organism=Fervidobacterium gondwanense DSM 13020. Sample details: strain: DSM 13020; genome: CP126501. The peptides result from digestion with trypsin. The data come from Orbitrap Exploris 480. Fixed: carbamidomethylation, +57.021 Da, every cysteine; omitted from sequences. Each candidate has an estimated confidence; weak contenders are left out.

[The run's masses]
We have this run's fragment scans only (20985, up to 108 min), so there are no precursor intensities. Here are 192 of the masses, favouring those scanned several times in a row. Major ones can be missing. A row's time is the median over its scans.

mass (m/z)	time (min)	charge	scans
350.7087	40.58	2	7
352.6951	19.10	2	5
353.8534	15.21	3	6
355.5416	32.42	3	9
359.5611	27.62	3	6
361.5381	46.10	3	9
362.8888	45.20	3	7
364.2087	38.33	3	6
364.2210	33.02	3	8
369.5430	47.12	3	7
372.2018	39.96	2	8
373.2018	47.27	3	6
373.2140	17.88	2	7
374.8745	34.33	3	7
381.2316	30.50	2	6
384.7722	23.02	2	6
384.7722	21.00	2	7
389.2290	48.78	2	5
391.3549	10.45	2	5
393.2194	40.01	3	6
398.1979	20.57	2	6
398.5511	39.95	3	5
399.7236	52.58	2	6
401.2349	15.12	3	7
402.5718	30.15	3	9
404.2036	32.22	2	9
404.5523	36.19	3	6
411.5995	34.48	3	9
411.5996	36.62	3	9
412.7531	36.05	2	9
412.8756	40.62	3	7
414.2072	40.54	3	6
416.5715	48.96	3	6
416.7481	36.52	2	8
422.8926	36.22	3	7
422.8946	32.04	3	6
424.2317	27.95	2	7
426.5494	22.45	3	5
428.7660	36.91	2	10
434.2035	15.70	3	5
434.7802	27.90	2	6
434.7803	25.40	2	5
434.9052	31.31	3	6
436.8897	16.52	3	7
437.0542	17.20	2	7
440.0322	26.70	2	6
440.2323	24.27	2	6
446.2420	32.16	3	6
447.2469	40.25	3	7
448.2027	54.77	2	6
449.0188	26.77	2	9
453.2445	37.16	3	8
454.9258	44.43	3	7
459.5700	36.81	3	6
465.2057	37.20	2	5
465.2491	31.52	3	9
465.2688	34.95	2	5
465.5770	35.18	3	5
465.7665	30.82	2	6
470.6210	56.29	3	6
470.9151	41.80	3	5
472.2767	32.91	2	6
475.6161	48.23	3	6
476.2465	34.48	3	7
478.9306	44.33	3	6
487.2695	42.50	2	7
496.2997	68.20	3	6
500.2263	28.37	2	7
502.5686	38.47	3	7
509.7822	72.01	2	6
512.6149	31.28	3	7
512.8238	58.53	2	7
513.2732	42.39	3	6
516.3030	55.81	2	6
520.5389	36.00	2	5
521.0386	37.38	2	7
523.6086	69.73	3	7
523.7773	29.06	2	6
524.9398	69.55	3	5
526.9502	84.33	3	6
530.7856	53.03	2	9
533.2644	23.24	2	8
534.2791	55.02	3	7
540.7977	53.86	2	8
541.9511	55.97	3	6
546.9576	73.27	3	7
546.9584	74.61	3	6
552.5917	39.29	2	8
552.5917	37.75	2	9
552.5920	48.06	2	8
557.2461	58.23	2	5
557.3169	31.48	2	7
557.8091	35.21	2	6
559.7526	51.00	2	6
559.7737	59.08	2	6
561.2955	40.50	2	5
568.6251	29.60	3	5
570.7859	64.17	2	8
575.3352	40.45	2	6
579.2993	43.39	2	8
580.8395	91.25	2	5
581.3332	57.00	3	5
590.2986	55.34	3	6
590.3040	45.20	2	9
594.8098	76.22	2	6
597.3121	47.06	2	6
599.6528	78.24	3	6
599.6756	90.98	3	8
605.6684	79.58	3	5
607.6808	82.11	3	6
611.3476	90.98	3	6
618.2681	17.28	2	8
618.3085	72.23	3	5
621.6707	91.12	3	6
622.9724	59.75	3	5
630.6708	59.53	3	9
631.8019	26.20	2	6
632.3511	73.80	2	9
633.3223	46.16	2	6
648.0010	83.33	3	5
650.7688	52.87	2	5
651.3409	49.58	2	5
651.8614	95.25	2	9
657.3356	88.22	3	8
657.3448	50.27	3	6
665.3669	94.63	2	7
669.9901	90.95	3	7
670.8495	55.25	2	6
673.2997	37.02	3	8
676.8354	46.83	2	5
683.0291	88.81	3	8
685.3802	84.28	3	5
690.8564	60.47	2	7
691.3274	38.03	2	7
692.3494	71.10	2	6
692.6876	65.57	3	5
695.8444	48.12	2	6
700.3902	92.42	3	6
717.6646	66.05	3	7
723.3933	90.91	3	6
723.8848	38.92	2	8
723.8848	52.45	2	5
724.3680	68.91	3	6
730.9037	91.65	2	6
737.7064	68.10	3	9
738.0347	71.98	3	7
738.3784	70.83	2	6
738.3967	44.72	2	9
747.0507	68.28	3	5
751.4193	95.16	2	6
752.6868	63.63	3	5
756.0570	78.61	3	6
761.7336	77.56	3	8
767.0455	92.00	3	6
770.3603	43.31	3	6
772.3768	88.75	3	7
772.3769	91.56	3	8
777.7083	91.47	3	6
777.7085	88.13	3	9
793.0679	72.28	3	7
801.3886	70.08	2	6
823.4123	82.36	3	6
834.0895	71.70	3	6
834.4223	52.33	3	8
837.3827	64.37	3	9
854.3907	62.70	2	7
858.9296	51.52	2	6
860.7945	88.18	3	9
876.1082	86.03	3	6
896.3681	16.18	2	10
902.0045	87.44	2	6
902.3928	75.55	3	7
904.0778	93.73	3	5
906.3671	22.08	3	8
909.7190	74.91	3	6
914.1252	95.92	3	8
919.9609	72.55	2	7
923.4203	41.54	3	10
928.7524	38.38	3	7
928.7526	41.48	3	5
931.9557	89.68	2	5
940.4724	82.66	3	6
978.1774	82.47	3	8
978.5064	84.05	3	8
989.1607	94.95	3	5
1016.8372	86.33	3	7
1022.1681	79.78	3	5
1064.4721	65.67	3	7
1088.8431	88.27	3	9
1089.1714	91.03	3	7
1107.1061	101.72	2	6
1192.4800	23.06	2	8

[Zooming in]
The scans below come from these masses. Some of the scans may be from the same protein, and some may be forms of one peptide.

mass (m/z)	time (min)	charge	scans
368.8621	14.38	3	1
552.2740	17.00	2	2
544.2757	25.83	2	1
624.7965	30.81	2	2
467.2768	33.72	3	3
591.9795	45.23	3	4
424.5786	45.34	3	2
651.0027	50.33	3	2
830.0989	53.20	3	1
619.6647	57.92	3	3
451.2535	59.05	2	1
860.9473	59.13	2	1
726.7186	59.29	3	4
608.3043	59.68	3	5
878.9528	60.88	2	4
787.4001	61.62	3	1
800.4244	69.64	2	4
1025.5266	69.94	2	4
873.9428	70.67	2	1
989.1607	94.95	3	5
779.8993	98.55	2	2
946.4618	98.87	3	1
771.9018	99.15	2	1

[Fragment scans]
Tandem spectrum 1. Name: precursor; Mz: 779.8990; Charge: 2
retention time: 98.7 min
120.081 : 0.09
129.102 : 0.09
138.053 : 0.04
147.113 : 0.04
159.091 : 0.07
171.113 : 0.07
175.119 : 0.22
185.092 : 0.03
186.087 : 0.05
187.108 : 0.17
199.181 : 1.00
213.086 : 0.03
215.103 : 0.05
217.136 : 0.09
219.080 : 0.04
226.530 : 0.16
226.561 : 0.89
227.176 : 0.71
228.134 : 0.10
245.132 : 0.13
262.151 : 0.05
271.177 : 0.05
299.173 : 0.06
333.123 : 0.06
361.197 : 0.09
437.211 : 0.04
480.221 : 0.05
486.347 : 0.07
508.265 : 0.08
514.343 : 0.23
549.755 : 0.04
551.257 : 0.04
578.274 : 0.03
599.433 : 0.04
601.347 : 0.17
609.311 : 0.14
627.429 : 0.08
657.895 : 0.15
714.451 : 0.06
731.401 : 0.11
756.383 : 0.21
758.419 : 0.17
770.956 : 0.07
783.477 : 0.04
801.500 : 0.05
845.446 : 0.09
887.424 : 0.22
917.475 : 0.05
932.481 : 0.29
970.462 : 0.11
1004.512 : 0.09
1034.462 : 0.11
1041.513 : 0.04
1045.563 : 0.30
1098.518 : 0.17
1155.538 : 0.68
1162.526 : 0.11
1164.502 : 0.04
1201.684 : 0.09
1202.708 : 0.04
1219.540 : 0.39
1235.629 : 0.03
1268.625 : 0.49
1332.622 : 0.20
Likeliest peptide: IIIGGAM[Oxidation]MFTFWR (99%)
What each peak is:
120.081 imm(F)
159.091 imm(W)
171.113 internal IG
175.119 y1
186.087 internal GGA
199.181 a2
219.080 internal AM[Oxidation]
227.176 b2
228.134 internal IGG
299.173 internal IGGA
333.123 internal GGAM[Oxidation]
361.197 y2
508.265 y3
609.311 y4
756.383 y5
887.424 y6
932.481 b9-H2O
970.462 y7-CH4SO
1034.462 y7
1098.518 y9-CH4SO
1155.538 y10-CH4SO
1162.526 y9
1219.540 y10
1268.625 y11-CH4SO
1332.622 y11

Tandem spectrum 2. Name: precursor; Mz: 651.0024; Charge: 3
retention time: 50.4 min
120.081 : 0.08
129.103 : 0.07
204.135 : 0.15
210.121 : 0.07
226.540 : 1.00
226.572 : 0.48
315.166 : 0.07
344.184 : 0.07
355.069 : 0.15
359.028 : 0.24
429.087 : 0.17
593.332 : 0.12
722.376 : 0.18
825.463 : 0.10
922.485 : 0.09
Likeliest peptide: KFSHVSTGGGASLEFLEGK (60%) or anything else (40%)
What each peak is:
120.081 imm(F)
129.103 y1-H2O
204.135 y2
315.166 y3-H2O
593.332 y5
722.376 y6
922.485 y8

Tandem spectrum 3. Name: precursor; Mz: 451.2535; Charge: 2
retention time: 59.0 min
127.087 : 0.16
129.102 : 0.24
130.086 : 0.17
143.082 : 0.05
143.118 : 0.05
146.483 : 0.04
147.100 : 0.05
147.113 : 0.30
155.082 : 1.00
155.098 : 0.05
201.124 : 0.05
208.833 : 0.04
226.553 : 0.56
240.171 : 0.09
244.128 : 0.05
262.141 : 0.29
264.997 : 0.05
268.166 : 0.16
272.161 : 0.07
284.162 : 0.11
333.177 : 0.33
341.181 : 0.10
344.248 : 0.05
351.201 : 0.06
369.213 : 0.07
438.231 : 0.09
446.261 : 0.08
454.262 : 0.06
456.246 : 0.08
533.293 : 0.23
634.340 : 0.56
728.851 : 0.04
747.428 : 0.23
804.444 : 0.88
Likeliest peptide: PGITSIADK (99%)
What each peak is:
127.087 a2
129.102 y1-H2O
130.086 y1-NH3
147.113 y1
155.082 b2
201.124 internal SI
240.171 a3
244.128 y2-H2O
262.141 y2
268.166 b3
272.161 internal GIT
333.177 y3
351.201 b4-H2O
369.213 b4
438.231 b5-H2O
446.261 y4
456.246 b5
533.293 y5
634.340 y6
747.428 y7
804.444 y8

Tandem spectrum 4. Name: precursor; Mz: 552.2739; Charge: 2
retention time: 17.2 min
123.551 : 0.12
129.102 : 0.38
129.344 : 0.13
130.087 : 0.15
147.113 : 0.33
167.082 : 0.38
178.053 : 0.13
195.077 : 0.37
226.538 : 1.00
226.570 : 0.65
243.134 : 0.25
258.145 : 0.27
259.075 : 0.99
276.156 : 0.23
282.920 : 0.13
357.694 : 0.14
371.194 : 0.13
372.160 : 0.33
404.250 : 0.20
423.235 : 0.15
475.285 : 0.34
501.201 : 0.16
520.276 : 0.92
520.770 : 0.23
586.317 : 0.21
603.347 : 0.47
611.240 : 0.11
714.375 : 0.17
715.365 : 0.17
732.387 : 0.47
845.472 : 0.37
Likeliest peptide: [Gln->pyro-Glu]-QM[Oxidation]LEQAKEK (99%)
What each peak is:
129.102 y1-H2O
130.087 y1-NH3
147.113 y1
195.077 b2-CH4SO
243.134 internal LE
258.145 y2-H2O
259.075 b2
276.156 y2
357.694 y6-H2O++
371.194 internal LEQ
372.160 b3
404.250 y3
423.235 y7++
475.285 y4
501.201 b4
520.276 parent-CH4SO++
586.317 y5-NH3
603.347 y5
714.375 y6-H2O
715.365 y6-NH3
732.387 y6
845.472 y7

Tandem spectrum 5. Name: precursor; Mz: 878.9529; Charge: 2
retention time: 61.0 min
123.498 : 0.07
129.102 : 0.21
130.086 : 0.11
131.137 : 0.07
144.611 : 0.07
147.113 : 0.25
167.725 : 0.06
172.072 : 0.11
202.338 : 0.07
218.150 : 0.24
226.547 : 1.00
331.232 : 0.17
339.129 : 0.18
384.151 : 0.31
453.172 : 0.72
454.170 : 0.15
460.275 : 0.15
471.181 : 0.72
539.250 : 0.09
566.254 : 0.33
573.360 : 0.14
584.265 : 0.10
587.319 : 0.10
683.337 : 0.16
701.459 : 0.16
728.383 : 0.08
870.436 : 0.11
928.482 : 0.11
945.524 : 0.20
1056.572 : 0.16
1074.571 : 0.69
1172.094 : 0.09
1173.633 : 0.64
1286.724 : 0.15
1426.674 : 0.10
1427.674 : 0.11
Likeliest peptide: [Gln->pyro-Glu]-QTGNSLVEEDKIELAK (99%)
What each peak is:
129.102 y1-H2O
130.086 y1-NH3
147.113 y1
172.072 internal GN
218.150 y2
331.232 y3
384.151 b4
453.172 b5-H2O
460.275 y4
471.181 b5
566.254 b6-H2O
573.360 y5
584.265 b6
587.319 y10++
683.337 b7
701.459 y6
870.436 parent-NH3++
928.482 y8-NH3
945.524 y8
1056.572 y9-H2O
1074.571 y9
1173.633 y10
1286.724 y11
1426.674 b13
1427.674 b13 isotope

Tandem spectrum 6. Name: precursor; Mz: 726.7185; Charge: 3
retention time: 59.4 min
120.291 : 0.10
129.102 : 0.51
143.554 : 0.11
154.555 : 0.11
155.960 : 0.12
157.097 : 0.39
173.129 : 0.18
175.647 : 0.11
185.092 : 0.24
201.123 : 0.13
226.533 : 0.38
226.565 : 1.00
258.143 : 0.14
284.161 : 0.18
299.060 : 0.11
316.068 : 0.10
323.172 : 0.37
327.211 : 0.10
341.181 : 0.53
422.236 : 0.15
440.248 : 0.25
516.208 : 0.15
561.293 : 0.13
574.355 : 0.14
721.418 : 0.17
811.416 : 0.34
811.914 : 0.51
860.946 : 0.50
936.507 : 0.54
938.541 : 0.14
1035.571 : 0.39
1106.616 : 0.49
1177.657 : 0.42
Likeliest peptide: GVTTVVGGGDSAAAVSQFGLEKK (90%)
What each peak is:
129.102 a2
157.097 b2
173.129 internal VT-CO
201.123 internal VT
258.143 b3
341.181 b4-H2O
440.248 b5-H2O
574.355 y5
721.418 y6
811.416 y17++
811.914 y17++ isotope
860.946 y18++
936.507 y8
1035.571 y9
1106.616 y10
1177.657 y11

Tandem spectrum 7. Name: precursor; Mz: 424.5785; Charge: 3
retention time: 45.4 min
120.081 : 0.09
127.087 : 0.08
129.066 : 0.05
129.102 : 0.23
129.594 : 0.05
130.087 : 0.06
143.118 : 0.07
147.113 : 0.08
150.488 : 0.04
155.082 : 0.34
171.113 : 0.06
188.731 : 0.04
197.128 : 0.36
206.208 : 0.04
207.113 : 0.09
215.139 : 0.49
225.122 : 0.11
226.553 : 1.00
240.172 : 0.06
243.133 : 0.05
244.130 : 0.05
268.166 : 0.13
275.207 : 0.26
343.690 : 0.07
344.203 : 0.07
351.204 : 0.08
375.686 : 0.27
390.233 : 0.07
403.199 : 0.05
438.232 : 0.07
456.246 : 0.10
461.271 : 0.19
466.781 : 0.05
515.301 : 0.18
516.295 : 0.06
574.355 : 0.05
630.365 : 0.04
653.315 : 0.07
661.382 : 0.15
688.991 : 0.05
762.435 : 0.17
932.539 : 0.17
Likeliest peptide: ELPGITSIADKK (99%)
What each peak is:
129.102 y1-H2O
129.594 y2-NH3++
130.087 y1-NH3
147.113 y1
215.139 a2
225.122 b2-H2O
243.133 b2
268.166 internal LPG
275.207 y2
390.233 y3
456.246 internal PGITS
461.271 y4
515.301 y10++
574.355 y5
661.382 y6
762.435 y7
932.539 y9

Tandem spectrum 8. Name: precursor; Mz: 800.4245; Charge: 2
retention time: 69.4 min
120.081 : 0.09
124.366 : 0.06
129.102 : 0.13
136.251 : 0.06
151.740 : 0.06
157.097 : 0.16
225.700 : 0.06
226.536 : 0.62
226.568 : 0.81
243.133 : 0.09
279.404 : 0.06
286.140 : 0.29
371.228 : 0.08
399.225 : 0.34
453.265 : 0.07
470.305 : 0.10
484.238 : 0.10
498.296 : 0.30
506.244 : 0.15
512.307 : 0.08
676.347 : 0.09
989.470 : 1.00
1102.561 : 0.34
Likeliest peptide: GVELVIPTDAVCAQK (99%)
What each peak is:
129.102 a2
157.097 b2
243.133 internal EL
286.140 b3
371.228 a4
399.225 b4
484.238 internal PTDAV
498.296 b5
506.244 y4
676.347 y6
989.470 y9
1102.561 y10

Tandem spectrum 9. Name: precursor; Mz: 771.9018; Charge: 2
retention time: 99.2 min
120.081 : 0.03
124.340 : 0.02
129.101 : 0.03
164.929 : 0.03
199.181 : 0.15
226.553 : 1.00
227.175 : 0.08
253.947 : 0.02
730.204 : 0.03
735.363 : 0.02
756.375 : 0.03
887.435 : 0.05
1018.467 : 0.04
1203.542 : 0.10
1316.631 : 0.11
Relative to scan 1, the neutral mass is about 15.99 Da lighter. The peaks in common include scan 1's b2, y5 and y6. Shifted by that mass: scan 1's y7 to 1018.467, y10 to 1203.542, y11 to 1316.631.
Likeliest peptide: IIIGGAMMFTFWR (90%)
What each peak is:
120.081 imm(F)
199.181 a2
227.175 b2
756.375 y5
887.435 y6
1018.467 y7
1203.542 y10
1316.631 y11

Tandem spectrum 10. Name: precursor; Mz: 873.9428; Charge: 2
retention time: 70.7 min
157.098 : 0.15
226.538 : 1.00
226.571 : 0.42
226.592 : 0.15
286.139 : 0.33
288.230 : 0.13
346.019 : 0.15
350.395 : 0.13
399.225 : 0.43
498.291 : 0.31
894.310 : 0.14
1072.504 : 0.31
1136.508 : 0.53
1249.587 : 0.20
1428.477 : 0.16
Compared with scan 8, this peptide measures about 147.04 Da heavier. Recurring here: scan 8's b2, b3, b4 and b5. Shifted by that mass: that scan's y9 to 1136.508 (y10 here), y10 to 1249.587 (y11 here).
Likeliest peptide: GVELVIPTDAVCAQKM[Oxidation] (90%)
What each peak is:
157.098 b2
286.139 b3
399.225 b4
498.291 b5
1072.504 y10-CH4SO
1136.508 y10
1249.587 y11

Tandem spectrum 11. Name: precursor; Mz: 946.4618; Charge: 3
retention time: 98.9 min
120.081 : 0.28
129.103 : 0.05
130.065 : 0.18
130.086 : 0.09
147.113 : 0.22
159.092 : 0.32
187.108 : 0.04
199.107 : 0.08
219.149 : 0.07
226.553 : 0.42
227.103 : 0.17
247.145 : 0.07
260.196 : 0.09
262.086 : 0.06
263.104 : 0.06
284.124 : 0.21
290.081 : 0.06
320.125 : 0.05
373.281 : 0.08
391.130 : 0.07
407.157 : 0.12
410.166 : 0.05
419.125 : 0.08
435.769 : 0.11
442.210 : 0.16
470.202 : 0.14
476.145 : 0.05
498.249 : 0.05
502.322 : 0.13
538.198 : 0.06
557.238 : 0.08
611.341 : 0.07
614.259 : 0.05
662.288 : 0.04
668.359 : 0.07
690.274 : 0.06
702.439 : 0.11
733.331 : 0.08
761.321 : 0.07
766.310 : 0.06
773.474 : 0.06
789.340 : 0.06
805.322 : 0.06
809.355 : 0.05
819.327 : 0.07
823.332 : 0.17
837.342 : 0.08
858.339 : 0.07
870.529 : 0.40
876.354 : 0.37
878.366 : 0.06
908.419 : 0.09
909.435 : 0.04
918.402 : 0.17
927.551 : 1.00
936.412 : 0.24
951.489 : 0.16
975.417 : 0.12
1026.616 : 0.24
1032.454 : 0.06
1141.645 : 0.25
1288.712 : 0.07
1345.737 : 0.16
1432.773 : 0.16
Likeliest peptide: VFTCEEGIPEGWSGFDVGPASIELIK (99%)
What each peak is:
120.081 imm(F)
129.103 y1-H2O
130.086 y1-NH3
147.113 y1
159.092 imm(W)
199.107 internal PE-CO
219.149 a2
227.103 internal PE
247.145 b2
260.196 y2
262.086 internal TC
263.104 internal FD
284.124 internal PEG
290.081 internal CE
320.125 internal GFD
373.281 y3
391.130 internal TCE
407.157 internal SGFD
419.125 internal CEE
435.769 y8++
470.202 internal PEGW
476.145 internal CEEG
502.322 y4
538.198 internal FTCE
557.238 internal PEGWS
611.341 internal PASIEL
614.259 internal PEGWSG
702.439 y6
766.310 b6
773.474 y7
805.322 b7-H2O
823.332 b7
870.529 y8
908.419 a8
918.402 b8-H2O
927.551 y9
936.412 b8
951.489 y18++
1026.616 y10
1141.645 y11
1288.712 y12
1345.737 y13
1432.773 y14

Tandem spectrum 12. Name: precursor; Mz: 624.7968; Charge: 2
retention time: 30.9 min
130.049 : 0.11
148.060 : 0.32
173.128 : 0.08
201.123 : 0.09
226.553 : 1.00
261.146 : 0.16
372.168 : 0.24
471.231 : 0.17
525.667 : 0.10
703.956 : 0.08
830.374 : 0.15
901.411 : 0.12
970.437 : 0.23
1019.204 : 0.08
Likeliest peptide: FSHVSTGGGASLE (99%)
What each peak is:
130.049 y1-H2O
148.060 y1
173.128 internal SL-CO
201.123 internal SL
261.146 y2
372.168 b3
471.231 b4
830.374 b9
901.411 b10
970.437 b11-H2O

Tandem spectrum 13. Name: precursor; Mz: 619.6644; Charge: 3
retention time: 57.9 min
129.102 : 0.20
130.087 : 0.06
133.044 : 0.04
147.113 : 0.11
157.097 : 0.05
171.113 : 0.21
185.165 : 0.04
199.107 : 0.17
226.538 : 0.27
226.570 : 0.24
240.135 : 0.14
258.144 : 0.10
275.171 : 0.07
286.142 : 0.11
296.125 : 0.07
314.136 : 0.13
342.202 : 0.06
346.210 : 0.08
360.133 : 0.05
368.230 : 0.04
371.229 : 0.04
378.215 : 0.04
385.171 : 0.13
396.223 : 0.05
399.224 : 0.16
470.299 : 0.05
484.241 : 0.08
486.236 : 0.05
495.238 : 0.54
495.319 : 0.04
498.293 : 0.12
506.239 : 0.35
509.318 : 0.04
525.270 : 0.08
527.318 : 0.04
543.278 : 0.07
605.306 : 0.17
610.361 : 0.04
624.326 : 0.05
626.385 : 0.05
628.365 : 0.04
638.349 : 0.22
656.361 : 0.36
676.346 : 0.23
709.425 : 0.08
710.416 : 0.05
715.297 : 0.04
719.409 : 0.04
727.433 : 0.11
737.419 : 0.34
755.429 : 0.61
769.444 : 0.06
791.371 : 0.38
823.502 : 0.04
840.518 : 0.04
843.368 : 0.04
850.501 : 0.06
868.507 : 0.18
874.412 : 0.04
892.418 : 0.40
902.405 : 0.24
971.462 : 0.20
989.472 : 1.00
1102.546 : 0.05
Relative to scan 8, this peptide measures about 257.14 Da heavier. Shared peaks include scan 8's y4, y6, y9 and y10. Moved by the same mass: that scan's b3 to 543.278 (b5 here), b4 to 656.361 (b6 here), b5 to 755.429 (b7 here).
Likeliest peptide: EKGVELVIPTDAVCAQK (99%)
What each peak is:
129.102 y1-H2O
130.087 y1-NH3
133.044 imm(C(cam))
147.113 y1
157.097 internal GV
171.113 internal AV
199.107 b4-NH3++
240.135 b2-H2O
258.144 b2
275.171 y2
286.142 internal GVE
296.125 internal PTD-H2O
314.136 internal PTD
342.202 internal VEL
346.210 y3
360.133 internal CAQ
378.215 b7++
385.171 internal PTDA
396.223 b4-H2O
399.224 internal GVEL
484.241 internal PTDAV
486.236 y9-H2O++
495.238 y9++
506.239 y4
525.270 b5-H2O
543.278 b5
605.306 y5
628.365 a6
638.349 b6-H2O
656.361 b6
676.346 y6
727.433 a7
737.419 b7-H2O
755.429 b7
791.371 y7
840.518 a8
850.501 b8-H2O
868.507 b8
874.412 y8-H2O
892.418 y8
971.462 y9-H2O
989.472 y9
1102.546 y10

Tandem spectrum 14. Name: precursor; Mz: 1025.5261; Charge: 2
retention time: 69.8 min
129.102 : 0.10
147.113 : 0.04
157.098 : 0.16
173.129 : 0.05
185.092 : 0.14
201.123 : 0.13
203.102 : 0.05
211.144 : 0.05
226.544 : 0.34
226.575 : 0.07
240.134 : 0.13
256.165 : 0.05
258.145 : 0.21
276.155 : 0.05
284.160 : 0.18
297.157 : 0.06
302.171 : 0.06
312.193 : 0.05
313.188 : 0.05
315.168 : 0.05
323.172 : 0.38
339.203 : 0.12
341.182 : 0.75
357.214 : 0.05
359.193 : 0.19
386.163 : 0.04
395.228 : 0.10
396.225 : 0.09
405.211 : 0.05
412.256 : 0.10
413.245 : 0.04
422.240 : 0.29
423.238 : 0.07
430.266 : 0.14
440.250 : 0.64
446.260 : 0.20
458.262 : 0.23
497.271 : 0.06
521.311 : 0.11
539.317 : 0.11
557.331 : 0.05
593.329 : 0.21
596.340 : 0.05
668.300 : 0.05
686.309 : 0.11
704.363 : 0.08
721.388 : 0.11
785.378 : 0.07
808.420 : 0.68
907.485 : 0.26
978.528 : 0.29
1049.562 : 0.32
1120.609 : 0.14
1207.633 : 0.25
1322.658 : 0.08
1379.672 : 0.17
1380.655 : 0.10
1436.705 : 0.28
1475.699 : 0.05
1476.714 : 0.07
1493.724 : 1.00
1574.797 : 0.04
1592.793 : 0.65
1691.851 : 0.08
Against scan 6, the neutral mass is about 128.10 Da lighter. Shared peaks include that scan's b2 and b3. Shifted by that mass: that scan's y5 to 446.260 (y4 here), y6 to 593.329 (y5 here), y8 to 808.420 (y7 here), y9 to 907.485 (y8 here), y10 to 978.528 (y9 here).
Likeliest peptide: GVTTVVGGGDSAAAVSQFGLEK (99%)
What each peak is:
129.102 a2
147.113 y1
157.098 b2
173.129 internal VT-CO
185.092 internal TT-H2O
201.123 internal VT
203.102 internal TT
240.134 b3-H2O
256.165 internal VVG
258.145 b3
276.155 y2
284.160 internal VTT-H2O
297.157 internal VSQ-H2O
302.171 internal VTT
313.188 internal VVGG
315.168 internal VSQ
341.182 b4-H2O
357.214 internal TVVG
359.193 b4
430.266 a5
440.250 b5-H2O
446.260 y4
458.262 b5
539.317 b6-H2O
557.331 b6
593.329 y5
596.340 b7-H2O
704.363 y6-NH3
721.388 y6
808.420 y7
907.485 y8
978.528 y9
1049.562 y10
1120.609 y11
1207.633 y12
1322.658 y13
1379.672 y14
1436.705 y15
1493.724 y16
1574.797 y17-H2O
1592.793 y17
1691.851 y18

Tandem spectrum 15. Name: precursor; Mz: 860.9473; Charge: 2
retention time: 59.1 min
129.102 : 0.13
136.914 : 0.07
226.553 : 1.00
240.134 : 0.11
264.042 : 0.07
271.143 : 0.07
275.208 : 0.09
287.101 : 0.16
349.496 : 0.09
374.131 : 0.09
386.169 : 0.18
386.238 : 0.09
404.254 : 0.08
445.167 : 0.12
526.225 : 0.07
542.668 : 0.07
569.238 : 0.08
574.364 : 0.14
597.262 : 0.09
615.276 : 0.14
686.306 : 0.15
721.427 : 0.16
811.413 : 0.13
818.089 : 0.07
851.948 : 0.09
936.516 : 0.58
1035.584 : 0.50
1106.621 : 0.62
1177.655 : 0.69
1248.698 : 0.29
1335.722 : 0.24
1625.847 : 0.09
Against scan 6, this peptide measures about 457.25 Da lighter. The peaks in common include scan 6's y5, y6, y8, y9, y10, y11 and y17++.
Likeliest peptide: VGGGDSAAAVSQFGLEKK (99%)
What each peak is:
129.102 a2
271.143 b4
275.208 y2
287.101 internal GGGD
386.169 b5
386.238 y3-H2O
404.254 y3
526.225 b7-H2O
574.364 y5
597.262 b8-H2O
615.276 b8
686.306 b9
721.427 y6
811.413 y17++
851.948 parent-H2O++
936.516 y8
1035.584 y9
1106.621 y10
1177.655 y11
1248.698 y12
1335.722 y13

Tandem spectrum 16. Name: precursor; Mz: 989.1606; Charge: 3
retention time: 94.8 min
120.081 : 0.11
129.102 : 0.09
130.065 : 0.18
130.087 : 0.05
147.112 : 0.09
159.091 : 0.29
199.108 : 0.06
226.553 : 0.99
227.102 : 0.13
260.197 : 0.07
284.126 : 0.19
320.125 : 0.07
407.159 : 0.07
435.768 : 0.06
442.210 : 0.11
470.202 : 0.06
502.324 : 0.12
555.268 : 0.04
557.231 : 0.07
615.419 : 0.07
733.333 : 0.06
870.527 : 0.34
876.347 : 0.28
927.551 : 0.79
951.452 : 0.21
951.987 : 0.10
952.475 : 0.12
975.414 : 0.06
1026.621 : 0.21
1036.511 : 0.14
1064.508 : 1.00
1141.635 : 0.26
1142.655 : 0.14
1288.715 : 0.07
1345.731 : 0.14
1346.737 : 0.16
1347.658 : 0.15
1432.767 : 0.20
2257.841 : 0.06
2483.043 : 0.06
Against scan 11, the neutral mass is about 128.10 Da heavier. Recurring here: that scan's y8, y8++, y9, y10, y11, y12, y13 and y14. Shifted by that mass: that scan's b8 to 1064.508 (b9 here).
Likeliest peptide: KVFTCEEGIPEGWSGFDVGPASIELIK (90%)
What each peak is:
120.081 imm(F)
129.102 y1-H2O
130.087 y1-NH3
147.112 y1
159.091 imm(W)
199.108 internal PE-CO
227.102 internal PE
260.197 y2
284.126 internal PEG
320.125 internal GFD
407.159 internal SGFD
435.768 y8++
470.202 internal PEGW
502.324 y4
557.231 internal PEGWS
870.527 y8
927.551 y9
1026.621 y10
1036.511 a9
1064.508 b9
1141.635 y11
1288.715 y12
1345.731 y13
1346.737 y13 isotope
1432.767 y14

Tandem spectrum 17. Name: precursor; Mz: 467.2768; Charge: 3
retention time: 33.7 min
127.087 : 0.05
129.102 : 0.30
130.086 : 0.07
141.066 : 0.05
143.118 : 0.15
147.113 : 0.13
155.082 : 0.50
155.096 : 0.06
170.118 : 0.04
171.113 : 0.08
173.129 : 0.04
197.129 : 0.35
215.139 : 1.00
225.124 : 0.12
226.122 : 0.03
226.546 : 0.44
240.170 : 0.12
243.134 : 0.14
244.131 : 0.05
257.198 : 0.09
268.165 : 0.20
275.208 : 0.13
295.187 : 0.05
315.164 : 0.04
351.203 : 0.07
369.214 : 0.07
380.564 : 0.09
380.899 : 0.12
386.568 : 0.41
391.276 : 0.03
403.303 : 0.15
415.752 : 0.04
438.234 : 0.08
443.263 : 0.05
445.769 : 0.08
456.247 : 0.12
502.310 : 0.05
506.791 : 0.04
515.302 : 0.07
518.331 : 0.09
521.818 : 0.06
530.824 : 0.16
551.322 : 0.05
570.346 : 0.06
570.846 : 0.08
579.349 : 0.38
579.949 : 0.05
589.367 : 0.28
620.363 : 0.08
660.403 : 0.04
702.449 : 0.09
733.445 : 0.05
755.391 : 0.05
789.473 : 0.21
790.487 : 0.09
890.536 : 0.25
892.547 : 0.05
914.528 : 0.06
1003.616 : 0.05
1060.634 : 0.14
Relative to scan 7, the neutral mass is about 128.09 Da heavier. Recurring here: scan 7's b2, y1 and y2. Shifted by that mass: scan 7's y3 to 518.331 (y4 here), y4 to 589.367 (y5 here), y5 to 702.449 (y6 here), y7 to 890.536 (y8 here), y9 to 1060.634 (y10 here).
Likeliest peptide: ELPGITSIADKKK (99%)
What each peak is:
127.087 internal PG-CO
129.102 y1-H2O
130.086 y1-NH3
143.118 internal GI-CO
147.113 y1
155.082 internal PG
171.113 internal GI
215.139 a2
225.124 b2-H2O
243.134 b2
244.131 internal DK
257.198 y2-H2O
268.165 internal LPG
275.208 y2
295.187 y5++
315.164 internal ADK
369.214 internal PGIT
386.568 y11+++
403.303 y3
443.263 internal ADKK
445.769 y8++
456.247 internal PGITS
502.310 y9++
518.331 y4
521.818 y10-H2O++
530.824 y10++
570.346 y11-H2O++
570.846 y11-H2O++ isotope
579.349 y11++
589.367 y5
702.449 y6
890.536 y8
1003.616 y9
1060.634 y10

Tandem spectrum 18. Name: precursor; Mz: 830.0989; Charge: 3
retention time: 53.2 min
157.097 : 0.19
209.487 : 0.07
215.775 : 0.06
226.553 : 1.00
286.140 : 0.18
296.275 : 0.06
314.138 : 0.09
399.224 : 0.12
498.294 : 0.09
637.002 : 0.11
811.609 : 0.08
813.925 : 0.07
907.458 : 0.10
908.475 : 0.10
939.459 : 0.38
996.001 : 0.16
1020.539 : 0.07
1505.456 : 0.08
Compared with scan 10, this peptide measures about 741.40 Da heavier. The peaks in common include scan 10's b2, b3, b4 and b5.
Likeliest peptide: GVELVIPTDAVCAQKM[Oxidation]EAGVEKK (90%)
What each peak is:
157.097 b2
286.140 b3
314.138 internal PTD
399.224 b4
498.294 b5
907.458 y8
939.459 y17++
996.001 y18++

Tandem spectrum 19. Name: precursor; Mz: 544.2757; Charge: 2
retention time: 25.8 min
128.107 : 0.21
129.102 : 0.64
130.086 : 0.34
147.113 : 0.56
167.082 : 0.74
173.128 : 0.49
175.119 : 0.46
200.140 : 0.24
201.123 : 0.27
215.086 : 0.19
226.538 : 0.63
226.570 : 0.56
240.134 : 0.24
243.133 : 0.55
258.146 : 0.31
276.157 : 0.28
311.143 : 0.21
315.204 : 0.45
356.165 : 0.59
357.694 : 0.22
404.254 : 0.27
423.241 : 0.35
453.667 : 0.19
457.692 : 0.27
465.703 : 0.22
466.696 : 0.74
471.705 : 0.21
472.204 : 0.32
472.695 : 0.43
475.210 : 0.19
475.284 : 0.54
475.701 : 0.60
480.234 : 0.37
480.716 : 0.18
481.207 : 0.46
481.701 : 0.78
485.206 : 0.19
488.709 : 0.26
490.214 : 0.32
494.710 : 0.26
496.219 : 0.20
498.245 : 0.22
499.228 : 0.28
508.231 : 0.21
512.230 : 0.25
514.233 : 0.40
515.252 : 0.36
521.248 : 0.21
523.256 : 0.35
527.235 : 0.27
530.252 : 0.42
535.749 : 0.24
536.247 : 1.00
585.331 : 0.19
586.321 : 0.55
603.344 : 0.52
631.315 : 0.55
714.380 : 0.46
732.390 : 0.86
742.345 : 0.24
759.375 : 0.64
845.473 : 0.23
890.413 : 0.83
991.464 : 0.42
Against scan 4, the neutral mass is about 16.00 Da lighter. The peaks in common include scan 4's y1, y2, y3, y4, y5, y6, y7 and y7++. Moved by the same mass: that scan's b3 to 356.165, b4 to 485.206.
Likeliest peptide: [Gln->pyro-Glu]-QMLEQAKEK (99%)
What each peak is:
129.102 y1-H2O
130.086 y1-NH3
147.113 y1
215.086 a2
258.146 y2-H2O
276.157 y2
356.165 b3
357.694 y6-H2O++
404.254 y3
423.241 y7++
475.284 y4
485.206 b4
585.331 y5-H2O
586.321 y5-NH3
603.344 y5
714.380 y6-H2O
732.390 y6
845.473 y7

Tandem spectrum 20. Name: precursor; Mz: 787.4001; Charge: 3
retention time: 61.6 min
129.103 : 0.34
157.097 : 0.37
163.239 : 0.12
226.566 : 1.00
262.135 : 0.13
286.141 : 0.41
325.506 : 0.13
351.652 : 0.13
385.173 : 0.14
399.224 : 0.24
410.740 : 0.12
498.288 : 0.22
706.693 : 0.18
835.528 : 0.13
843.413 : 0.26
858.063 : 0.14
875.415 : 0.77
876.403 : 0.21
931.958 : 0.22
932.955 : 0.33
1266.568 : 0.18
Against scan 18, this peptide measures about 128.10 Da lighter. The peaks in common include that scan's b2, b3, b4 and b5. Moved by the same mass, divided by the ion's charge: that scan's y17++ to 875.415 (y16++ here), y18++ to 931.958 (y17++ here).
Likeliest peptide: GVELVIPTDAVCAQKM[Oxidation]EAGVEK (90%)
What each peak is:
129.103 a2
157.097 b2
286.141 b3
385.173 internal PTDA
399.224 b4
498.288 b5
843.413 y16-CH4SO++
875.415 y16++
931.958 y17++
1266.568 y11

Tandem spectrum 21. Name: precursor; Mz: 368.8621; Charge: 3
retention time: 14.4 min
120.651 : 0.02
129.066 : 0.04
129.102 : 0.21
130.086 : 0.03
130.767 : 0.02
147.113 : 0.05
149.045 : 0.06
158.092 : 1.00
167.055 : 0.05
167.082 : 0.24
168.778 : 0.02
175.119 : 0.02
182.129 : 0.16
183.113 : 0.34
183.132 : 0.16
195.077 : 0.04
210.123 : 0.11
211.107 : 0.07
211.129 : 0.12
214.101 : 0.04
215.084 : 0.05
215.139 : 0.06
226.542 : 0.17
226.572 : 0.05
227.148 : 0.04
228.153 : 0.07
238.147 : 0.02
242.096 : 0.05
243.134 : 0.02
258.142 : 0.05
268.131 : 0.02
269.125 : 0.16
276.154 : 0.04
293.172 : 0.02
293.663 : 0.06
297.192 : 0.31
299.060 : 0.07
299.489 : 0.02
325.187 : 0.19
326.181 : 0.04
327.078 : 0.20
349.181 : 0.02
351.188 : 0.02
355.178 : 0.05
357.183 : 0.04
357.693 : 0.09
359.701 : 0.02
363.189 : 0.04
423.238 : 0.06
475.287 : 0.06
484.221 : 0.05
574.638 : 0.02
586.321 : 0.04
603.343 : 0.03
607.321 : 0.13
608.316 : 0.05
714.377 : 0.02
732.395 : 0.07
Compared with scan 19, this peptide measures about 17.03 Da heavier. Shared peaks include scan 19's y1, y2, y4, y5 and y7++.
Likeliest peptide: QMLEQAKEK (99%)
What each peak is:
129.102 y1-H2O
130.086 y1-NH3
147.113 y1
238.147 y4++
242.096 b2-H2O
258.142 y2-H2O
276.154 y2
293.172 y5-H2O++
293.663 y5-NH3++
355.178 b3-H2O
357.693 y6-H2O++
363.189 parent-NH3+++
423.238 y7++
475.287 y4
484.221 b4-H2O
586.321 y5-NH3
603.343 y5
714.377 y6-H2O

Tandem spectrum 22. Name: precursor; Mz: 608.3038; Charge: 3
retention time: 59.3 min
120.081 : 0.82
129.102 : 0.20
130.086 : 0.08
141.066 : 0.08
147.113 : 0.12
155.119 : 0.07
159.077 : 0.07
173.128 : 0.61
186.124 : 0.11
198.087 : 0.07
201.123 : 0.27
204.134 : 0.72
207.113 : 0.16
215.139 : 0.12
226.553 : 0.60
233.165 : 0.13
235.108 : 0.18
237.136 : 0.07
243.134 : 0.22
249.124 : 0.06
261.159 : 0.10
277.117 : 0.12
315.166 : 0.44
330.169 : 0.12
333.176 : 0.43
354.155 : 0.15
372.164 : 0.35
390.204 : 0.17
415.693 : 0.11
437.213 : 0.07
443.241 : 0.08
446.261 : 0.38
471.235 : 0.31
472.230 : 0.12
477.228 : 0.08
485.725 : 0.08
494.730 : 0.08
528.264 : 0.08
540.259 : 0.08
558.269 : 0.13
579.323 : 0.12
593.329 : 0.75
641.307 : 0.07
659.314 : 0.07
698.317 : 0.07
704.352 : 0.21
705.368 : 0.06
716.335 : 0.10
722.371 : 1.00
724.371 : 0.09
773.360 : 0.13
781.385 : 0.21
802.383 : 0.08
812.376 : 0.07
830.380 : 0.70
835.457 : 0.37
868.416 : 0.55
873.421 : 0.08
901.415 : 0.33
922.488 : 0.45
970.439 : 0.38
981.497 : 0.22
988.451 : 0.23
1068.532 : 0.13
Relative to scan 12, the neutral mass is about 574.31 Da heavier. The peaks in common include scan 12's b3, b4, b9 and b10. Shifted by that mass: that scan's y1 to 722.371 (y6 here), y2 to 835.457 (y7 here).
Likeliest peptide: FSHVSTGGGASLEFLEGK (99%)
What each peak is:
120.081 imm(F)
129.102 y1-H2O
130.086 y1-NH3
141.066 internal TG-H2O
147.113 y1
159.077 internal TG
173.128 internal SL-CO
186.124 y2-H2O
201.123 internal SL
204.134 y2
207.113 a2
215.139 internal LE-CO
233.165 internal FL-CO
235.108 b2
237.136 internal HV
243.134 internal LE
249.124 internal EF-CO
261.159 internal FL
277.117 internal EF
315.166 y3-H2O
333.176 y3
354.155 b3-H2O
372.164 b3
390.204 internal LEF
415.693 b9++
443.241 a4
446.261 y4
471.235 b4
485.725 b11-H2O++
494.730 b11++
540.259 b5-H2O
558.269 b5
593.329 y5
641.307 b6-H2O
659.314 b6
716.335 b7
722.371 y6
773.360 b8
802.383 a9
812.376 b9-H2O
830.380 b9
835.457 y7
873.421 a10
901.415 b10
922.488 y8
970.439 b11-H2O
988.451 b11

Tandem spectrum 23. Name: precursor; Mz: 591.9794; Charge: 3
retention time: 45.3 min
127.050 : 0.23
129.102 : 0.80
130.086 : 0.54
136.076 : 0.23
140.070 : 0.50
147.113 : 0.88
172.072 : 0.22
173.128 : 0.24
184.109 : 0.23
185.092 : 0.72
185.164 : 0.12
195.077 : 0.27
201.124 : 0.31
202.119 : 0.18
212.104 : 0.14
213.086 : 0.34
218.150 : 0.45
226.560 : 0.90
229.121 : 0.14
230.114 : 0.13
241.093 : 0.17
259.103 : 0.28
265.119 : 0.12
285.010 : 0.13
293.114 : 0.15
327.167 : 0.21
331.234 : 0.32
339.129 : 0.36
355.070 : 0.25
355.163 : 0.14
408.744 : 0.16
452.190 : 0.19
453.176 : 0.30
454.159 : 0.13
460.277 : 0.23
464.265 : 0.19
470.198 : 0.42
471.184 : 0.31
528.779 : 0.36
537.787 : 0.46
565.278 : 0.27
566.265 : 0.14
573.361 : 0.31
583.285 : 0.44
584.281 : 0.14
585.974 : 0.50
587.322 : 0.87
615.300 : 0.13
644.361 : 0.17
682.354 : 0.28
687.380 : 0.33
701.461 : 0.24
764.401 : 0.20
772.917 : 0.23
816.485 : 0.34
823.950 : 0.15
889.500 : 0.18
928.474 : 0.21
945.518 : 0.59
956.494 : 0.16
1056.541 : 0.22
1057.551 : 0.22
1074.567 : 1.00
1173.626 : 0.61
Against scan 5, the neutral mass is about 17.03 Da heavier. The peaks in common include that scan's y3, y4, y5, y6, y8, y9, y10 and y10++.
Likeliest peptide: QTGNSLVEEDKIELAK (99%)
What each peak is:
129.102 y1-H2O
130.086 y1-NH3
147.113 y1
172.072 internal GN
201.124 y2-NH3
202.119 a2
212.104 b2-H2O
213.086 b2-NH3
218.150 y2
230.114 b2
241.093 internal GNS-H2O
259.103 internal GNS
331.234 y3
408.744 y7++
460.277 y4
464.265 y8-H2O++
470.198 b5-H2O
471.184 b5-NH3
528.779 y9-H2O++
537.787 y9++
573.361 y5
583.285 b6-H2O
585.974 parent-H2O+++
587.322 y10++
682.354 b7-H2O
687.380 y12++
701.461 y6
764.401 y14-NH3++
772.917 y14++
816.485 y7
945.518 y8
1057.551 y9-NH3
1074.567 y9
1173.626 y10

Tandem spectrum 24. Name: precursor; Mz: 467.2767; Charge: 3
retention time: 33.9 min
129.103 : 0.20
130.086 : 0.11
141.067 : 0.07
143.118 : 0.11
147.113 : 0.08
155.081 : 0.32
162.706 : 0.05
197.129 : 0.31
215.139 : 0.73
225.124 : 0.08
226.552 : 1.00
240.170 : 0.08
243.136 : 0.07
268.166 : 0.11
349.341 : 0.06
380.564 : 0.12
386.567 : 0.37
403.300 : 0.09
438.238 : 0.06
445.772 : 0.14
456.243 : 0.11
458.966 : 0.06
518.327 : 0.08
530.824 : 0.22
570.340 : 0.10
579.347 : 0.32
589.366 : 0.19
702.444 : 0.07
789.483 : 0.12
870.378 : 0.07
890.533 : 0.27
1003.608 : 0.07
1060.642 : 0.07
The same precursor as scan 17 and at about the same time. Recurring here: scan 17's y6, y8, y8++, y9, y10, y10++, y11++ and y11+++.
Likeliest peptide: ELPGITSIADKKK (99%)
What each peak is:
129.103 y1-H2O
130.086 y1-NH3
147.113 y1
155.081 internal PG
215.139 a2
225.124 b2-H2O
243.136 b2
268.166 internal LPG
386.567 y11+++
403.300 y3
445.772 y8++
456.243 internal PGITS
518.327 y4
530.824 y10++
570.340 y11-H2O++
579.347 y11++
589.366 y5
702.444 y6
789.483 y7
890.533 y8
1003.608 y9
1060.642 y10

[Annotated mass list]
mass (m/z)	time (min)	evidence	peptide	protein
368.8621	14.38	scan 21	QMLEQAKEK	pgk
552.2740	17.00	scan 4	[Gln->pyro-Glu]-QM[Oxidation]LEQAKEK	pgk
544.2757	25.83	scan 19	[Gln->pyro-Glu]-QMLEQAKEK	pgk
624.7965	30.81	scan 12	FSHVSTGGGASLE	pgk
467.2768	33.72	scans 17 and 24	ELPGITSIADKKK	pgk
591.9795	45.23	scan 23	QTGNSLVEEDKIELAK	pgk
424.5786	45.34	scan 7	ELPGITSIADKK	pgk
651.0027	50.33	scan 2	KFSHVSTGGGASLEFLEGK (uncertain)	pgk, if the peptide is right
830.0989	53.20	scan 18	GVELVIPTDAVCAQKM[Oxidation]EAGVEKK	pgk
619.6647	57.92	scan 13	EKGVELVIPTDAVCAQK	pgk
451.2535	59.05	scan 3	PGITSIADK	pgk
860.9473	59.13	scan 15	VGGGDSAAAVSQFGLEKK	pgk
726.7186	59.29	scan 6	GVTTVVGGGDSAAAVSQFGLEKK	pgk
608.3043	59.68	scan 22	FSHVSTGGGASLEFLEGK	pgk
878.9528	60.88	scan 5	[Gln->pyro-Glu]-QTGNSLVEEDKIELAK	pgk
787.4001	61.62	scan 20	GVELVIPTDAVCAQKM[Oxidation]EAGVEK	pgk
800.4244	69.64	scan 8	GVELVIPTDAVCAQK	pgk
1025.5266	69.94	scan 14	GVTTVVGGGDSAAAVSQFGLEK	pgk
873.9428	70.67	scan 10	GVELVIPTDAVCAQKM[Oxidation]	pgk
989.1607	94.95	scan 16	KVFTCEEGIPEGWSGFDVGPASIELIK	pgk
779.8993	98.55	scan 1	IIIGGAM[Oxidation]MFTFWR	pgk
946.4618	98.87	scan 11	VFTCEEGIPEGWSGFDVGPASIELIK	pgk
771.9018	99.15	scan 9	IIIGGAMMFTFWR	pgk

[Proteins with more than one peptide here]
- Scans 1, 3, 4, 5, 6, 7, 8, 9, 10, 11, 12, 13, 14, 15, 16, 17, 18, 19, 20, 21, 22, 23 and 24: 18 peptides of Phosphoglycerate kinase (pgk, A0A1M7T5Y9). These scans cover residues 215-227, 232-305 and 346-399 of its 399 residues. Scan 2 may belong here too.